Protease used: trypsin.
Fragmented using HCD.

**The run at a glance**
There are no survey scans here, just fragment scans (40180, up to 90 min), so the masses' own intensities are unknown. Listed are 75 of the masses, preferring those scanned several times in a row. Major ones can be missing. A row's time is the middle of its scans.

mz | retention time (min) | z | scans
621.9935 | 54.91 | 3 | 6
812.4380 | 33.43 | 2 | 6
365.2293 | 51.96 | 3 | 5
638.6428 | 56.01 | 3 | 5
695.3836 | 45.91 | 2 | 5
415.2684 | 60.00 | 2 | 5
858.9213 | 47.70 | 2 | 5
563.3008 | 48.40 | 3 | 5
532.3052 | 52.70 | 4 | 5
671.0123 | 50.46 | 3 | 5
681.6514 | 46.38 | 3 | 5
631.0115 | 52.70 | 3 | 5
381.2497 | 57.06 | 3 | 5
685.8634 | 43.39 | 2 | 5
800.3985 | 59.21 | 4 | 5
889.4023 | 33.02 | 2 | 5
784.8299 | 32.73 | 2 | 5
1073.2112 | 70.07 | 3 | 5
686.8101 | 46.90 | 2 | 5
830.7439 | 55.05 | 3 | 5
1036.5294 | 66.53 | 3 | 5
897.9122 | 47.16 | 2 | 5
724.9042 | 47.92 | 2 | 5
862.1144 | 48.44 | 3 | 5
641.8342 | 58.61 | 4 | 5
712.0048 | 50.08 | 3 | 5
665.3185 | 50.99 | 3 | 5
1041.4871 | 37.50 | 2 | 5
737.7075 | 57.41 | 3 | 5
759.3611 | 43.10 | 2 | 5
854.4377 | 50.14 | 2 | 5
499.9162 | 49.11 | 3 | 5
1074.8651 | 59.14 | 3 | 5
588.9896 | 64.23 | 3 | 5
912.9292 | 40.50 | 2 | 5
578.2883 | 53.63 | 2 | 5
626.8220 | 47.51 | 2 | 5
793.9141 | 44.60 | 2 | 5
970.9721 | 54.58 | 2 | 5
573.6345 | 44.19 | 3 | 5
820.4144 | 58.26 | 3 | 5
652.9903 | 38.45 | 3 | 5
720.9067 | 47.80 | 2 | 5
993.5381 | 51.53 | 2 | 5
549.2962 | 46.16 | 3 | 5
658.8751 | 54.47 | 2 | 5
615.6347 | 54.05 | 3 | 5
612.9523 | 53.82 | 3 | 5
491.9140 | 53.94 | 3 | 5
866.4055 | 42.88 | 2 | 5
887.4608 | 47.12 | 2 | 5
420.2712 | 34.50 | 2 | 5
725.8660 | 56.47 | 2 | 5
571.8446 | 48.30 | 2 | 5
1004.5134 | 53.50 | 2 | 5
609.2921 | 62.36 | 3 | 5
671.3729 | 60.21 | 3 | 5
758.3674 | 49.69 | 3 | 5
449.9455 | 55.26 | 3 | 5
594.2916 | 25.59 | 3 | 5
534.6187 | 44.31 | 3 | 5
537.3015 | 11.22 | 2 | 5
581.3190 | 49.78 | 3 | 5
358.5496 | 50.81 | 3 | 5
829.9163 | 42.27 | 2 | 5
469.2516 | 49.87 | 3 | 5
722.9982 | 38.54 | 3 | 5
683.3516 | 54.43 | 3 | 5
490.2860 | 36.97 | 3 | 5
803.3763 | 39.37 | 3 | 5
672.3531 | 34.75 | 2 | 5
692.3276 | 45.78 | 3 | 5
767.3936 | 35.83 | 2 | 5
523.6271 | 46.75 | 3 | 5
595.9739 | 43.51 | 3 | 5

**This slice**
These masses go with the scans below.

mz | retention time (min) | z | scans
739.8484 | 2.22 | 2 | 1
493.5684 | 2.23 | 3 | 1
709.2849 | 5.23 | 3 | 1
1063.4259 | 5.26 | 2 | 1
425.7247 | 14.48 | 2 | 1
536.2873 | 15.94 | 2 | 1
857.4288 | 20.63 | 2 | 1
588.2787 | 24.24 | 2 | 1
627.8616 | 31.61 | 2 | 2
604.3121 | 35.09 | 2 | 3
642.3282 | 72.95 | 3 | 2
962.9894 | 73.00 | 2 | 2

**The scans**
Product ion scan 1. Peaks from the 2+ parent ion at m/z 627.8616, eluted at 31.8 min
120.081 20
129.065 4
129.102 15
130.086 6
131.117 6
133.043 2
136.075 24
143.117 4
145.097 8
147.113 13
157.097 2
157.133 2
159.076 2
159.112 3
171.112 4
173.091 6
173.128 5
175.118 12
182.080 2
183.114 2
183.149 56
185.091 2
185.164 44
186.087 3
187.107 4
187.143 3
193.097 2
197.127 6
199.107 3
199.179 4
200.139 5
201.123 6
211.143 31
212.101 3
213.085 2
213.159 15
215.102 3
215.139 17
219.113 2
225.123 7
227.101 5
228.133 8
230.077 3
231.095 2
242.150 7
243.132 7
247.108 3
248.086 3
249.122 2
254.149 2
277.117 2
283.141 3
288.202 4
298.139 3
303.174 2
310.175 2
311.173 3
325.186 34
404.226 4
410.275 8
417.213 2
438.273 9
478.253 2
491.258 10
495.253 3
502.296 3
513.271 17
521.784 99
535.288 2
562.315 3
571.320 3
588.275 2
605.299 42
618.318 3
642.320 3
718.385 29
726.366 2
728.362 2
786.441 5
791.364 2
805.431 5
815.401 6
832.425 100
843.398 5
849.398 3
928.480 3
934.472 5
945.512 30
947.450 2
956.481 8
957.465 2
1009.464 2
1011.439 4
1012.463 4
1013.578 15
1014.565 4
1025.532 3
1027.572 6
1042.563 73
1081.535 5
Leading candidate: LVPLNINSTQR (confidence 0.99)
Fragment annotation:
y1	175.12
int. PL-28	183.15
a2	185.16
int. VP	197.13
int. LN-28	200.14
int. PL	211.14
b2	213.16
int. LN	228.13
y2	303.17
int. PLN	325.19
y3	404.23
int. PLNI	438.27
y4	491.26
y9-17(2+)	513.27
y9(2+)	521.78
y10-18(2+)	562.32
y10(2+)	571.32
y5-17	588.28
y5	605.30
y6	718.39
y7-17	815.40
y7	832.43
y8-17	928.48
y8	945.51
y9-17	1025.53
y9	1042.56

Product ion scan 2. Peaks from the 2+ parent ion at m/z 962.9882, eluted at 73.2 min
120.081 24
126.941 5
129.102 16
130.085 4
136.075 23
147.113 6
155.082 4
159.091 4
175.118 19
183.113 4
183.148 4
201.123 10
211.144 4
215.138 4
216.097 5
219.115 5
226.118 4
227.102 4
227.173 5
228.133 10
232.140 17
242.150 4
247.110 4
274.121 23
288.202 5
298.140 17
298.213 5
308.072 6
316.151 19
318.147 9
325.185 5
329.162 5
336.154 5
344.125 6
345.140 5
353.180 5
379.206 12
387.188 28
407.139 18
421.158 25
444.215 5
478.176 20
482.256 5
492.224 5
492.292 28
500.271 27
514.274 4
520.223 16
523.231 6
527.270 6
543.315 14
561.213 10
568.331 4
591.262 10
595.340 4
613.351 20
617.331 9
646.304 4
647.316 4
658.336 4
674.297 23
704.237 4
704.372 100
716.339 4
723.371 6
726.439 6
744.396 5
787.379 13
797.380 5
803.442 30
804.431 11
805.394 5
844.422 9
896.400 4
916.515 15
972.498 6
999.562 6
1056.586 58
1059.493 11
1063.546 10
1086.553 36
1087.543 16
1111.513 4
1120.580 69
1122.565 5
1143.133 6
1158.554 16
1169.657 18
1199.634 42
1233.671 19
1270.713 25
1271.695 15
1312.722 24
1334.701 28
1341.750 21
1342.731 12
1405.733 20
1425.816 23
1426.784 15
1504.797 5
Leading candidate: IC[Carbamidomethyl]M[Oxidation]VATIGM[Oxidation]IVPDLFGR (confidence 0.99)
Fragment annotation:
Imm-F	120.08
y1	175.12
y2	232.14
b2	274.12
int. M[Oxidation]VA	318.15
y3	379.21
int. C[Carbamidomethyl]M[Oxidation]V	407.14
b3	421.16
int. C[Carbamidomethyl]M[Oxidation]VA	478.18
y4	492.29
b4	520.22
b5	591.26
y11(2+)	617.33
b6-18	674.30
y6	704.37
y14-17(2+)	744.40
b7-18	787.38
y7	803.44
b7	805.39
y8	916.52
y9-64	999.56
y10-64	1056.59
y9	1063.55
y10	1120.58
y11-64	1169.66
y11	1233.67
y12-64	1270.71
y12	1334.70
y13-64	1341.75
y13	1405.73
y14	1504.80

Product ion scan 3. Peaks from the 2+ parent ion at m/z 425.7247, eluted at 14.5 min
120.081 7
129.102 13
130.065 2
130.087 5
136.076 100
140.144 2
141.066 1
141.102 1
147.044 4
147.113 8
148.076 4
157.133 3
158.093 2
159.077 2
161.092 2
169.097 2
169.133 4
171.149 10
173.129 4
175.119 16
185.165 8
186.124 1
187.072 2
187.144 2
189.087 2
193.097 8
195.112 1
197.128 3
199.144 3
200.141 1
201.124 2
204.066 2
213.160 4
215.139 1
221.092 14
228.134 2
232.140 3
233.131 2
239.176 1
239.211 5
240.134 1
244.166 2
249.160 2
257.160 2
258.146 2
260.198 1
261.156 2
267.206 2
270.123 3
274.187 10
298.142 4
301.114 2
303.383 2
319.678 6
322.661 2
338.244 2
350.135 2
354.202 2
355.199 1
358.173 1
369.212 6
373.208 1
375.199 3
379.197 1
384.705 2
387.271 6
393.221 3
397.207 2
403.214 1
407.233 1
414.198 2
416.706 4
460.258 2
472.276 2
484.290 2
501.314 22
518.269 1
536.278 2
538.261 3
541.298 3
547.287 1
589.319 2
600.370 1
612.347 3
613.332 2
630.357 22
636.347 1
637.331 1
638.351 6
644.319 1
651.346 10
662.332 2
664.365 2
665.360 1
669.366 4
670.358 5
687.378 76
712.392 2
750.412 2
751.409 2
Leading candidate: YGENIVR (confidence 0.99)
Fragment annotation:
Imm-Y	136.08
y1-17	158.09
int. GE-28	159.08
y1	175.12
int. IV-28	185.17
int. GE	187.07
a2	193.10
int. NI-28	200.14
int. IV	213.16
b2	221.09
int. NI	228.13
y2-17	257.16
y2	274.19
int. GEN	301.11
b3	350.14
y3	387.27
int. GENI	414.20
y4-17	484.29
y4	501.31
y5-18	612.35
y5-17	613.33
y5	630.36
y6-18	669.37
y6-17	670.36
y6	687.38
Further peaks fit a co-eluting peptide: VVLYNGGK/2 at m/z 425.24, with y1 147.11, b2 199.14, y3 261.16, y4 375.20, y5 538.26, y6 651.35, y7 750.41

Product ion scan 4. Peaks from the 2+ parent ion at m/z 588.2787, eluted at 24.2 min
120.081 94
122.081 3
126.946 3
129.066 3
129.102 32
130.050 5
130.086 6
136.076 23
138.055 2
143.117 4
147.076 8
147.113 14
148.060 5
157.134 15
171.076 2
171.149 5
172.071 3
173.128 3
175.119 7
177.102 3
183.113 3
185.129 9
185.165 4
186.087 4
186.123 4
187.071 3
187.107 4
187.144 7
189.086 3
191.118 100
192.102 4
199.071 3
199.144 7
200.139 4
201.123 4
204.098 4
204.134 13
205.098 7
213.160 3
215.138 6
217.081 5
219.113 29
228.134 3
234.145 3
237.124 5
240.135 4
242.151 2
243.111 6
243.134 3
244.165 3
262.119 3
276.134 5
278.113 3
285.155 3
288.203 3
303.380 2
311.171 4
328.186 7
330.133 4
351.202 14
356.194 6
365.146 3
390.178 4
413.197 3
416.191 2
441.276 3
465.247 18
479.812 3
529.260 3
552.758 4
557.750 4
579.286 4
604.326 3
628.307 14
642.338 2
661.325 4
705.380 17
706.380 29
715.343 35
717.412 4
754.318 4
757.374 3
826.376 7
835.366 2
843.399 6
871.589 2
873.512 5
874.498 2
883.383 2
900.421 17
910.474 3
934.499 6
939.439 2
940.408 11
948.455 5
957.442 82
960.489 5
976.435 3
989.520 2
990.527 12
Leading candidate: AFGGQSYNFGK (confidence 0.99)
Fragment annotation:
Imm-F	120.08
y1-18	129.10
y1-17	130.09
Imm-Y	136.08
y1	147.11
int. FG-28	177.10
int. GQ	186.09
y2-18	186.12
y2-17	187.11
a2	191.12
y2	204.13
int. FG	205.10
b2	219.11
int. GGQ	243.11
int. NF	262.12
b3	276.13
int. YN	278.11
y3	351.20
int. SYN	365.15
int. FGGQ	390.18
y7-18(2+)	413.20
y4	465.25
y10(2+)	552.76
y5	628.31
y6	715.34
y7-17	826.38
y7	843.40
y8	900.42
y9-18	939.44
y9-17	940.41
y9	957.44
Further peaks fit a co-eluting peptide: ALGNIPSSSISK/2 at m/z 587.33, with b2 185.13, y2 234.15, b3 242.15, b4 356.19, y7 705.38, y10 989.52

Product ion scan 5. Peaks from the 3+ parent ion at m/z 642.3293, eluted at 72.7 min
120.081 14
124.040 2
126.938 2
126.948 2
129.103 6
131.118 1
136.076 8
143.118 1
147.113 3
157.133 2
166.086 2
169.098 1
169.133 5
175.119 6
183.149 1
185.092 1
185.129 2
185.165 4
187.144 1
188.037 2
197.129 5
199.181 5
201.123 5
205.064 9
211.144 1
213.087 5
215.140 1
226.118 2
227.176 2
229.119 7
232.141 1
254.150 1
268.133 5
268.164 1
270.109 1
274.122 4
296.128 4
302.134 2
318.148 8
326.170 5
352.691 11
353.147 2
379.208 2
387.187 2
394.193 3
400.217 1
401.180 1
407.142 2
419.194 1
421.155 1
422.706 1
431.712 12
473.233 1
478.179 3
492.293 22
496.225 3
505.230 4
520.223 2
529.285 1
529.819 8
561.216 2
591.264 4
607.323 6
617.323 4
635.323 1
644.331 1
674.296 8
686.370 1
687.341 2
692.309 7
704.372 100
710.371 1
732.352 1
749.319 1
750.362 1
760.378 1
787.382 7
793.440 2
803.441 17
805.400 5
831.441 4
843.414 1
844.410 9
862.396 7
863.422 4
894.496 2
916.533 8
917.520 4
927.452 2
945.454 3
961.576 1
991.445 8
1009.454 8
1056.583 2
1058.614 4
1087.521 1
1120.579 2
Same neutral mass as scan 2, at another charge and at about the same time. The peaks in common include scan 2's y1, y2, y3, y4, y6, y7, y8 and y10.
Leading candidate: IC[Carbamidomethyl]M[Oxidation]VATIGM[Oxidation]IVPDLFGR (confidence 0.99)
Fragment annotation:
Imm-F	120.08
int. VP-28	169.13
y1	175.12
int. PD-28	185.09
int. TI-28	187.14
int. VP	197.13
int. DL-28	201.12
int. GM[Oxidation]	205.06
int. PD	213.09
int. TI	215.14
int. DL	229.12
y2	232.14
b2	274.12
int. M[Oxidation]VA	318.15
int. PDL	326.17
y6(2+)	352.69
y3	379.21
int. C[Carbamidomethyl]M[Oxidation]V	407.14
int. M[Oxidation]VAT	419.19
b3	421.16
int. C[Carbamidomethyl]M[Oxidation]VA	478.18
y4	492.29
b4	520.22
b5	591.26
y5	607.32
b6-18	674.30
y6-18	686.37
y6-17	687.34
b6	692.31
y6	704.37
b7-18	787.38
y7	803.44
b7	805.40
b8-18	844.41
y8	916.53
b9-64	945.45
b9-18	991.45
b9	1009.45
y10-64	1056.58
y10	1120.58

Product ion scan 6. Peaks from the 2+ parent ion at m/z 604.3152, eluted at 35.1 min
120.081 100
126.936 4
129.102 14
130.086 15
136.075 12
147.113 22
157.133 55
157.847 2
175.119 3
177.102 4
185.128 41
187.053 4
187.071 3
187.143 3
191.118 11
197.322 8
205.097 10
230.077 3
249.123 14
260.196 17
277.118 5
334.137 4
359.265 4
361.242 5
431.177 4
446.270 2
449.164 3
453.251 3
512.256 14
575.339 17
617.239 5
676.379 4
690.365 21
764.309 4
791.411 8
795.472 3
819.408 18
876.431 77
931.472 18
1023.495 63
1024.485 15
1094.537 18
Leading candidate: LAFGEDSEVIK (confidence 0.99)
Fragment annotation:
Imm-F	120.08
y1-18	129.10
y1-17	130.09
y1	147.11
a2	157.13
int. FG-28	177.10
b2	185.13
int. GE	187.07
int. FG	205.10
y2	260.20
int. FGE	334.14
y3	359.27
int. DSEV	431.18
int. FGED	449.16
y9(2+)	512.26
y5	575.34
y6	690.37
y7	819.41
y8	876.43
y9	1023.50
y10	1094.54

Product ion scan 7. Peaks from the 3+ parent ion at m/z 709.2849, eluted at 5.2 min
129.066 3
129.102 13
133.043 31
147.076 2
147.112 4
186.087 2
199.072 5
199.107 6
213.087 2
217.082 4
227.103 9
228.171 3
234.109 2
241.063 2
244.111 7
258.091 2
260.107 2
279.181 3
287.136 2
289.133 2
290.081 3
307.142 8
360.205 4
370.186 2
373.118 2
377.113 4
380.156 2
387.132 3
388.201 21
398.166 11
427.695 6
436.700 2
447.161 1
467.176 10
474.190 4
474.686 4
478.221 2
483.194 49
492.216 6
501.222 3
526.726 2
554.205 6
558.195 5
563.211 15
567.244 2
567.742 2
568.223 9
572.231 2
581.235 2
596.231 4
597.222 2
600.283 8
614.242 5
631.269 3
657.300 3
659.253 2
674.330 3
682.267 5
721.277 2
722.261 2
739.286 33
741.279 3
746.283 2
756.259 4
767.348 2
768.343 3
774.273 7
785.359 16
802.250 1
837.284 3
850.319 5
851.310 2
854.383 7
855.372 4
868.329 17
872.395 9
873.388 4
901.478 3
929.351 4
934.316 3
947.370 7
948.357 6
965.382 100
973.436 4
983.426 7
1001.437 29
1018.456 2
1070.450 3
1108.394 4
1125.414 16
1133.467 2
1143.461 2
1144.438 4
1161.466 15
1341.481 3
Leading candidate: KVC[Carbamidomethyl]PDGQSEC[Carbamidomethyl]PEGNTC[Carbamidomethyl]C[Carbamidomethyl]K (confidence 0.99)
Fragment annotation:
y1-18	129.10
Imm-C(cam)	133.04
y1	147.11
int. GQ	186.09
int. SE-18	199.07
int. PE-28	199.11
int. PD	213.09
int. SE	217.08
int. PE	227.10
b2	228.17
int. C[Carbamidomethyl]P	258.09
int. VC[Carbamidomethyl]	260.11
y2-18	289.13
int. EC[Carbamidomethyl]	290.08
y2	307.14
a3	360.21
b3-18	370.19
int. C[Carbamidomethyl]PD	373.12
int. SEC[Carbamidomethyl]	377.11
int. EC[Carbamidomethyl]P	387.13
b3	388.20
int. PDGQ	398.17
b8-18(2+)	427.70
b8(2+)	436.70
y3	467.18
y8-18(2+)	474.19
y8-17(2+)	474.69
y8(2+)	483.19
b9-18(2+)	492.22
b9(2+)	501.22
y9-18(2+)	554.21
y9(2+)	563.21
y4	568.22
b10-18(2+)	572.23
b10(2+)	581.24
b5	600.28
int. PDGQSE	614.24
b6	657.30
y5	682.27
y6-18	721.28
y6-17	722.26
y6	739.29
b7-18	767.35
b7-17	768.34
b7	785.36
y7-18	850.32
y7-17	851.31
b8-18	854.38
b8-17	855.37
y7	868.33
b8	872.40
y8-18	947.37
y8-17	948.36
y8	965.38
a9	973.44
b9-18	983.43
b9	1001.44
y9-17	1108.39
y9	1125.41
a10	1133.47
b10-18	1143.46
b10-17	1144.44
b10	1161.47
y11	1341.48

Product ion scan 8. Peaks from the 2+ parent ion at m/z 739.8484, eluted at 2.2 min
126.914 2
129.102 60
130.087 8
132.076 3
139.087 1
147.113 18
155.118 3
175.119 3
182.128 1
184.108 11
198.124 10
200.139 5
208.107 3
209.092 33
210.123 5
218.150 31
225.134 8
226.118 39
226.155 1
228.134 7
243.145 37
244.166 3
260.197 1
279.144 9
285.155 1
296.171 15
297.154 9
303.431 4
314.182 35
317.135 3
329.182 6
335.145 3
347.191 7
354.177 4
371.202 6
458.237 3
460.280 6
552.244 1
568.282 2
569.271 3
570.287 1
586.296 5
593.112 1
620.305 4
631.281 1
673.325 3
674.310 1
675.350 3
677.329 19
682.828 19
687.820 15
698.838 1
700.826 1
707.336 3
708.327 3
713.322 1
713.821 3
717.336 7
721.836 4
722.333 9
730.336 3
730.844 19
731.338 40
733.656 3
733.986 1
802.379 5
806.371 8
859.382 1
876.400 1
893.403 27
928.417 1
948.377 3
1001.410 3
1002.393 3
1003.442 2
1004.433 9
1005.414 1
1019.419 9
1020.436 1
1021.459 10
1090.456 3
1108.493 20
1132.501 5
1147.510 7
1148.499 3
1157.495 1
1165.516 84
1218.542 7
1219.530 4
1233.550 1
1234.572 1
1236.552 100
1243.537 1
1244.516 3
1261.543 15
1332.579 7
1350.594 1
Leading candidate: NKAGSQSEGC[Carbamidomethyl]LEAK (confidence 0.99)
Fragment annotation:
y1-18	129.10
y1-17	130.09
y1	147.11
y2-18	200.14
y2	218.15
b2-18	225.13
b2-17	226.12
b2	243.15
b3-18	296.17
b3-17	297.15
b3	314.18
y3-18	329.18
y3	347.19
b4-17	354.18
b4	371.20
b5	458.24
y4	460.28
b6-18	568.28
b6-17	569.27
b6	586.30
y5	620.31
b12(2+)	631.28
b7	673.33
y13-17(2+)	674.31
y6	677.33
y13(2+)	682.83
parent-18(2+)	730.84
parent-17(2+)	731.34
b8	802.38
y7	806.37
b9	859.38
y8	893.40
b10-18	1001.41
b10-17	1002.39
y9-18	1003.44
y9-17	1004.43
b10	1019.42
y9	1021.46
y10	1108.49
b11	1132.50
y11-18	1147.51
y11-17	1148.50
y11	1165.52
y12-18	1218.54
y12-17	1219.53
a12	1233.55
y12	1236.55
b12-18	1243.54
b12-17	1244.52
b12	1261.54
b13	1332.58

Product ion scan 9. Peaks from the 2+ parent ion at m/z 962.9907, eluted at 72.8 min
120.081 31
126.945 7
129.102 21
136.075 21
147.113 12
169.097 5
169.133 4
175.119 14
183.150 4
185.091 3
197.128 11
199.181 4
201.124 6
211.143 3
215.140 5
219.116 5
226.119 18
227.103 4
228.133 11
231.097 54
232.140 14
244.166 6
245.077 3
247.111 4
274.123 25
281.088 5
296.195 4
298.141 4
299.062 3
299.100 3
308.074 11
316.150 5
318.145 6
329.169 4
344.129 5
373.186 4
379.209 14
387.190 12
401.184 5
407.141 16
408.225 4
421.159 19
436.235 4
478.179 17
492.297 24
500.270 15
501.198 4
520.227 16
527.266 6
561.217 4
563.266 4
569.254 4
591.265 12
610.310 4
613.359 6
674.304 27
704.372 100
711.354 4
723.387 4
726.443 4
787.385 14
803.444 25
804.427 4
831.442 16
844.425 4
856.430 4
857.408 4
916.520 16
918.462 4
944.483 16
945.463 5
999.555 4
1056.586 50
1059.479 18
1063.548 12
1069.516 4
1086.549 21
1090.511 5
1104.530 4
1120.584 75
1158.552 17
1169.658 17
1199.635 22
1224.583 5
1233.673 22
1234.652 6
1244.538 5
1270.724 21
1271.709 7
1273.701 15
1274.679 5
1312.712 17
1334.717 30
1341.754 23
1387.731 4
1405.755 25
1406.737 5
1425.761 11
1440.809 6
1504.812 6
Same neutral mass as scan 5, in a different charge state and at about the same time. Shared peaks include that scan's y1, y2, y3, y4, y6, y7, y8 and y10.
Leading candidate: IC[Carbamidomethyl]M[Oxidation]VATIGM[Oxidation]IVPDLFGR (confidence 0.99)
Fragment annotation:
Imm-F	120.08
int. VP-28	169.13
y1	175.12
int. VP	197.13
int. TI	215.14
int. M[Oxidation]V-28	219.12
y2	232.14
int. M[Oxidation]V	247.11
b2	274.12
int. C[Carbamidomethyl]M[Oxidation]	308.07
y3	379.21
int. C[Carbamidomethyl]M[Oxidation]V	407.14
b3	421.16
int. C[Carbamidomethyl]M[Oxidation]VA	478.18
y4	492.30
b4	520.23
b5-64	527.27
a5	563.27
b5	591.27
b6-18	674.30
y6	704.37
b7-18	787.39
y7	803.44
y8	916.52
y10-64	1056.59
y9	1063.55
b10-18	1104.53
y10	1120.58
y11	1233.67
y12-64	1270.72
y12	1334.72
y13-64	1341.75
y13-18	1387.73
y13	1405.76
y14	1504.81

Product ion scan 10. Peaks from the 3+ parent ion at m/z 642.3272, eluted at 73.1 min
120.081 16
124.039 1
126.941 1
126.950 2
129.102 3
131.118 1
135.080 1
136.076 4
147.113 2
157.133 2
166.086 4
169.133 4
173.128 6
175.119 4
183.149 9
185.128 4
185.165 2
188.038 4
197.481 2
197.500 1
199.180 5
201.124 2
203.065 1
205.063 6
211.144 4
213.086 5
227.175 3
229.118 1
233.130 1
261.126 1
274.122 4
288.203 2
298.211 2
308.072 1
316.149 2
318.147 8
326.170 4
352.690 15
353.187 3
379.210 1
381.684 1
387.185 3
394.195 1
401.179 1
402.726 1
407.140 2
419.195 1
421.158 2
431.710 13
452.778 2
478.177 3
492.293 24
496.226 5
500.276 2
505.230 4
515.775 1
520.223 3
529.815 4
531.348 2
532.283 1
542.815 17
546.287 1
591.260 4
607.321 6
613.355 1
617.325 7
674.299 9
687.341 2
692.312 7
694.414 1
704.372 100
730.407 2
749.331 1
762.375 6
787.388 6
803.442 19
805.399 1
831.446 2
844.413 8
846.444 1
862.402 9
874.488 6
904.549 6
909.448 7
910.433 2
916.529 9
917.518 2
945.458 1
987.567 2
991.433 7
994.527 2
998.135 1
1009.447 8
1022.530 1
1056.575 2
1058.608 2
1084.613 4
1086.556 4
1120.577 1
The same neutral mass as scan 2, at another charge and at about the same time. The peaks in common include scan 2's b7, y1, y3, y4, y6, y7, y8 and y10.
Leading candidate: IC[Carbamidomethyl]M[Oxidation]VATIGM[Oxidation]IVPDLFGR (confidence 0.99)
Fragment annotation:
Imm-F	120.08
y1	175.12
int. DL-28	201.12
int. GM[Oxidation]	205.06
int. PD	213.09
int. DL	229.12
int. M[Oxidation]I-28	233.13
int. M[Oxidation]I	261.13
b2	274.12
int. C[Carbamidomethyl]M[Oxidation]	308.07
int. M[Oxidation]VA	318.15
int. PDL	326.17
y6(2+)	352.69
y3	379.21
int. C[Carbamidomethyl]M[Oxidation]V	407.14
int. M[Oxidation]VAT	419.20
b3	421.16
int. C[Carbamidomethyl]M[Oxidation]VA	478.18
y4	492.29
b4	520.22
y9(2+)	532.28
b5	591.26
y5	607.32
b6-18	674.30
y6-17	687.34
b6	692.31
y6	704.37
b7-18	787.39
y7	803.44
b7	805.40
b8-18	844.41
y8	916.53
b9-64	945.46
b9-18	991.43
b9	1009.45
y10	1120.58

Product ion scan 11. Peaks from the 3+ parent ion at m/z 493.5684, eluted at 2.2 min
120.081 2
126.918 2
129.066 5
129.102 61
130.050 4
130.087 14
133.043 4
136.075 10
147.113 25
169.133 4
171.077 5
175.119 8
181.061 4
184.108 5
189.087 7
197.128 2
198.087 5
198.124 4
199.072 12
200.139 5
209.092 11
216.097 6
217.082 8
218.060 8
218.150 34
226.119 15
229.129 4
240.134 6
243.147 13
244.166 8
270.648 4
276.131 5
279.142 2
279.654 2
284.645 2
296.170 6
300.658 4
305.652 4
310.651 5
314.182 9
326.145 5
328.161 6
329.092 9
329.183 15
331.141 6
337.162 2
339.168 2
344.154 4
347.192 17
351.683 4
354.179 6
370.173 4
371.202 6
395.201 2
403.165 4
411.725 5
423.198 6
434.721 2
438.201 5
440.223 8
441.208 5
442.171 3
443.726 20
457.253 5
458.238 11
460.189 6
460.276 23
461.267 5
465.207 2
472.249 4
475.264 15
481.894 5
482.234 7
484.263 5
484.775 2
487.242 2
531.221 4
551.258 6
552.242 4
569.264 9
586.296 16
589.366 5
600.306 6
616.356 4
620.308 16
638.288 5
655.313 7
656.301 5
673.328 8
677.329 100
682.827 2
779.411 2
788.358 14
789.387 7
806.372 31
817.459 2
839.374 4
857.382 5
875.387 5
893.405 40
The same neutral mass as scan 8, in a different charge state and at about the same time. Shared peaks include scan 8's y2, y3, y4, y5, y6, y7, y8 and y13(2+).
Leading candidate: NKAGSQSEGC[Carbamidomethyl]LEAK (confidence 0.99)
Fragment annotation:
int. AG	129.07
y1-18	129.10
y1-17	130.09
Imm-C(cam)	133.04
y1	147.11
int. SE-28	189.09
int. SQ-18	198.09
int. SE-18	199.07
y2-18	200.14
int. SQ	216.10
int. SE	217.08
int. GC[Carbamidomethyl]	218.06
y2	218.15
b2-17	226.12
b2	243.15
b6-18(2+)	284.65
b3-18	296.17
b3	314.18
b7-18(2+)	328.16
y3-18	329.18
int. GC[Carbamidomethyl]L	331.14
y6(2+)	339.17
int. AGSQ	344.15
y3	347.19
b4-17	354.18
b4	371.20
int. C[Carbamidomethyl]LE	403.17
y8-18(2+)	438.20
b5-18	440.22
b5-17	441.21
b5	458.24
int. EGC[Carbamidomethyl]L	460.19
y4	460.28
b6-17	569.26
b6	586.30
y5	620.31
b7-18	655.31
b7-17	656.30
b7	673.33
y6	677.33
y13(2+)	682.83
y7-18	788.36
y7	806.37
y8-18	875.39
y8	893.41

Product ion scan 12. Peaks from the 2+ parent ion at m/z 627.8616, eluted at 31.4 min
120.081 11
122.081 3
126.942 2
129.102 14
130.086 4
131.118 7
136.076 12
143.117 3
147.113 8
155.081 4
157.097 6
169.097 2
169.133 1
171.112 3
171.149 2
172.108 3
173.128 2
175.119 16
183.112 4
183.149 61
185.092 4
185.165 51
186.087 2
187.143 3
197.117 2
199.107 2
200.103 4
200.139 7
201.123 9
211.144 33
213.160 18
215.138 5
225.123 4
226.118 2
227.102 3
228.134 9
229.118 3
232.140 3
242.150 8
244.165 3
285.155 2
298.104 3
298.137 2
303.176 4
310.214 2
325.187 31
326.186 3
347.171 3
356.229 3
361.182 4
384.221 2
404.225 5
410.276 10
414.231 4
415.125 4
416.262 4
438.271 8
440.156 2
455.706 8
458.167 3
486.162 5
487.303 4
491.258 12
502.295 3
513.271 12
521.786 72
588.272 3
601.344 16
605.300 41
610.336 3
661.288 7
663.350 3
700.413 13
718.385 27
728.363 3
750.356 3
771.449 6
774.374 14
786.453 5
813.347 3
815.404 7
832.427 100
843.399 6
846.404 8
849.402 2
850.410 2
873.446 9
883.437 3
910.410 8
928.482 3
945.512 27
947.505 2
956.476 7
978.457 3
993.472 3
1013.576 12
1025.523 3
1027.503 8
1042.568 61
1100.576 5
Same precursor as scan 1 and at about the same time. Recurring here: scan 1's y3, y4, y5, y6, y7, y8, y9 and y9(2+).
Leading candidate: LVPLNINSTQR (confidence 0.99)
Fragment annotation:
y1	175.12
int. PL-28	183.15
a2	185.17
int. LN-28	200.14
int. PL	211.14
b2	213.16
int. LN	228.13
y2	303.18
b3	310.21
int. PLN	325.19
y3	404.23
int. PLNI	438.27
y4	491.26
y9-17(2+)	513.27
y9(2+)	521.79
y5-17	588.27
y5	605.30
y6	718.39
y7-17	815.40
y7	832.43
y8-17	928.48
y8	945.51
y9	1042.57
Further peaks fit a co-eluting peptide: GVGGLVINADGER/2 at m/z 628.83, with b2 157.10, y3 361.18, b5 384.22, y6 661.29, y7 774.37, y8 873.45, y11 1100.58

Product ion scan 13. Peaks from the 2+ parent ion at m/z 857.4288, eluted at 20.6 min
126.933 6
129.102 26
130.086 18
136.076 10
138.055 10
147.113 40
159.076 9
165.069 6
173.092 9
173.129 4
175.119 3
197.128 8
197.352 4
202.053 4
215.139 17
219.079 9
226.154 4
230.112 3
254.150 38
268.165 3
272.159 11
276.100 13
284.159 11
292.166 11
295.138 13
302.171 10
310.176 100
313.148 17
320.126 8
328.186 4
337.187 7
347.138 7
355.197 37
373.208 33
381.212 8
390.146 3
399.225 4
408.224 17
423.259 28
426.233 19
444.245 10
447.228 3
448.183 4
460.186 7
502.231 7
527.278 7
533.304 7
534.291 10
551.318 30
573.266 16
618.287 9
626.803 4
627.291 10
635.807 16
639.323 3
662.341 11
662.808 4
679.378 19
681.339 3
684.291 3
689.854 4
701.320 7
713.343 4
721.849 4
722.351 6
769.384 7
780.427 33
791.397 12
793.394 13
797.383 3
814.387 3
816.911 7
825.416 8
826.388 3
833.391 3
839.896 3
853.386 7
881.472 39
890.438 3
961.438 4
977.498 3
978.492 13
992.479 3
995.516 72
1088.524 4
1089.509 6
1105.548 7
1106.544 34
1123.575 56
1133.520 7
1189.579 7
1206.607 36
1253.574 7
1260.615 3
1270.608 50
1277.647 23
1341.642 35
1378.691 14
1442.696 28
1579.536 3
Leading candidate: ASITAM[Oxidation]QNTTQQIYK (confidence 0.99)
Fragment annotation:
y1-18	129.10
y1-17	130.09
Imm-Y	136.08
y1	147.11
b2	159.08
int. TA	173.09
int. IT-18	197.13
int. IT	215.14
int. AM[Oxidation]	219.08
int. TQ	230.11
b3-18	254.15
b3	272.16
int. M[Oxidation]Q	276.10
int. SIT-18	284.16
y2-18	292.17
int. SIT	302.17
y2	310.18
int. TAM[Oxidation]	320.13
int. AM[Oxidation]Q	347.14
b4-18	355.20
b4	373.21
int. M[Oxidation]QN	390.15
y3	423.26
b5-18	426.23
b5	444.25
int. TAM[Oxidation]Q	448.18
b6-64	527.28
y4-18	533.30
y4-17	534.29
y4	551.32
b6-18	573.27
y10-18(2+)	626.80
y10-17(2+)	627.29
y10(2+)	635.81
y11-17(2+)	662.81
y5	679.38
y12-64(2+)	689.85
b7-18	701.32
y12-17(2+)	713.34
y12(2+)	721.85
y13-18(2+)	769.38
y6	780.43
y7	881.47
y8-18	977.50
y8-17	978.49
y8	995.52
y9-17	1106.54
y9	1123.58
y10-64	1206.61
y10-17	1253.57
y10	1270.61
y11-64	1277.65
y11	1341.64
y12-64	1378.69
y12	1442.70

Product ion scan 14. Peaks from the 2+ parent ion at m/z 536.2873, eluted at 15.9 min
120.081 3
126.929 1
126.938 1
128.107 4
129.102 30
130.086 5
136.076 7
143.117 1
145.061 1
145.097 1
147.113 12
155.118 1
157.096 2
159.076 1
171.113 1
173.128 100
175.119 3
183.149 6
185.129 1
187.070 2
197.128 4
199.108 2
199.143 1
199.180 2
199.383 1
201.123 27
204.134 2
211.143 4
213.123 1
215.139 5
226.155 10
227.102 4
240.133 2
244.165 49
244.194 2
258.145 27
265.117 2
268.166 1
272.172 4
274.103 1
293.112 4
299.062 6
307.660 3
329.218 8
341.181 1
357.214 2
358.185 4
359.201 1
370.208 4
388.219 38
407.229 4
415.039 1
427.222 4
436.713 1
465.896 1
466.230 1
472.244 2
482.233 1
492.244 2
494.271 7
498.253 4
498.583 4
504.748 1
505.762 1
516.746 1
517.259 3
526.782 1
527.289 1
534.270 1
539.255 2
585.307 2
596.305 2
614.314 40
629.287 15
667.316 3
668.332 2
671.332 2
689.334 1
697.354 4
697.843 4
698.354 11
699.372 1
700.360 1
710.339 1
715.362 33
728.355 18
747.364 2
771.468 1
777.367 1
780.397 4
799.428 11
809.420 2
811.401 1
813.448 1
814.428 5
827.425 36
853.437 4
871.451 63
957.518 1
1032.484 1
Leading candidate: SIGVTPEPSGK (confidence 0.99)
Fragment annotation:
y1-18	129.10
y1-17	130.09
int. IG-28	143.12
int. SG	145.06
y1	147.11
int. GV	157.10
int. IG	171.11
a2	173.13
int. TP	199.11
b2	201.12
y2	204.13
int. PE	227.10
b3-18	240.13
b3	258.15
y6(2+)	307.66
a4	329.22
b4	357.21
y7(2+)	358.19
y4-18	370.21
y4	388.22
y9-18(2+)	427.22
y5	517.26
y6-18	596.31
y6	614.31
y7-18	697.35
y7	715.36
y8	814.43
y9-18	853.44
y9	871.45

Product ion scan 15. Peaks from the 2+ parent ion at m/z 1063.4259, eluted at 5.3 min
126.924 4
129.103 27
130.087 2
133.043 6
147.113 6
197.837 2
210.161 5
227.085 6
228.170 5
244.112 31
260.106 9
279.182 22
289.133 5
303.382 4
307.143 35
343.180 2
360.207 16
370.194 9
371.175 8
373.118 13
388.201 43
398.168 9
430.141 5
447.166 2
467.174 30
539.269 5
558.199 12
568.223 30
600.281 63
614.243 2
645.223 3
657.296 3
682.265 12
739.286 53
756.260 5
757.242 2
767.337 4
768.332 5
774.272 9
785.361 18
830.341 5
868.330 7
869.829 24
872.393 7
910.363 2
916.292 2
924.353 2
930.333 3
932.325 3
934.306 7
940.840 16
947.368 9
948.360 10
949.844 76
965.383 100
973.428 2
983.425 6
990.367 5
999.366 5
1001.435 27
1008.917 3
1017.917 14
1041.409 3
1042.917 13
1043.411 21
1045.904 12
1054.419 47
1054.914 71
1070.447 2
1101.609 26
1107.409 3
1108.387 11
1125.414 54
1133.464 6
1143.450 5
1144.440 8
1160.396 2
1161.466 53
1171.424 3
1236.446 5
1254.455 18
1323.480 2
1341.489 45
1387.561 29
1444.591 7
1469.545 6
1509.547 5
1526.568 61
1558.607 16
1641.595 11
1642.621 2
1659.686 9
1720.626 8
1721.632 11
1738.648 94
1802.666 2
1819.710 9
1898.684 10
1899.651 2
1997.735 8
The same neutral mass as scan 7, in a different charge state and at about the same time. The peaks in common include scan 7's y3, y4, y5, y6, y7, y8, y9 and y11.
Leading candidate: KVC[Carbamidomethyl]PDGQSEC[Carbamidomethyl]PEGNTC[Carbamidomethyl]C[Carbamidomethyl]K (confidence 0.99)
Fragment annotation:
y1-18	129.10
y1-17	130.09
Imm-C(cam)	133.04
y1	147.11
b2-18	210.16
b2	228.17
int. VC[Carbamidomethyl]	260.11
y2-18	289.13
y2	307.14
a3	360.21
b3-18	370.19
b3-17	371.18
int. C[Carbamidomethyl]PD	373.12
b3	388.20
int. PDGQ	398.17
int. C[Carbamidomethyl]PDG	430.14
y3	467.17
y4	568.22
b5	600.28
int. PDGQSE	614.24
b6	657.30
y5	682.27
y6	739.29
b7-17	768.33
b7	785.36
b15(2+)	830.34
y7	868.33
y15(2+)	869.83
b8	872.39
b16(2+)	910.36
y16-18(2+)	940.84
y8-18	947.37
y8-17	948.36
y16(2+)	949.84
y8	965.38
b9-18	983.43
b17(2+)	990.37
b9	1001.44
parent-18(2+)	1054.42
parent-17(2+)	1054.91
y9-18	1107.41
y9-17	1108.39
y9	1125.41
b10-18	1143.45
b10-17	1144.44
b10	1161.47
y10-18	1236.45
y10	1254.46
y11-18	1323.48
y11	1341.49
b12	1387.56
b13	1444.59
y12	1469.55
y13-17	1509.55
y13	1526.57
y14	1641.60
b15	1659.69
y15-18	1720.63
y15-17	1721.63
y15	1738.65
b16-17	1802.67
b16	1819.71
y16	1898.68
y17	1997.74

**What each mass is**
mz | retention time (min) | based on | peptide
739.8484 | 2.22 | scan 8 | NKAGSQSEGC[Carbamidomethyl]LEAK
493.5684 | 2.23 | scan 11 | NKAGSQSEGC[Carbamidomethyl]LEAK
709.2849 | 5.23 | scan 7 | KVC[Carbamidomethyl]PDGQSEC[Carbamidomethyl]PEGNTC[Carbamidomethyl]C[Carbamidomethyl]K
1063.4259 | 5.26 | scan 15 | KVC[Carbamidomethyl]PDGQSEC[Carbamidomethyl]PEGNTC[Carbamidomethyl]C[Carbamidomethyl]K
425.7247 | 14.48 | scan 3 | YGENIVR
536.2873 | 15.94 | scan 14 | SIGVTPEPSGK
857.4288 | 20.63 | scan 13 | ASITAM[Oxidation]QNTTQQIYK
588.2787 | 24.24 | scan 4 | AFGGQSYNFGK
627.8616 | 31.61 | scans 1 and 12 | LVPLNINSTQR
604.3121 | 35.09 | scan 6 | LAFGEDSEVIK
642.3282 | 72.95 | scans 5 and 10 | IC[Carbamidomethyl]M[Oxidation]VATIGM[Oxidation]IVPDLFGR
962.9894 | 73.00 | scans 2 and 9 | IC[Carbamidomethyl]M[Oxidation]VATIGM[Oxidation]IVPDLFGR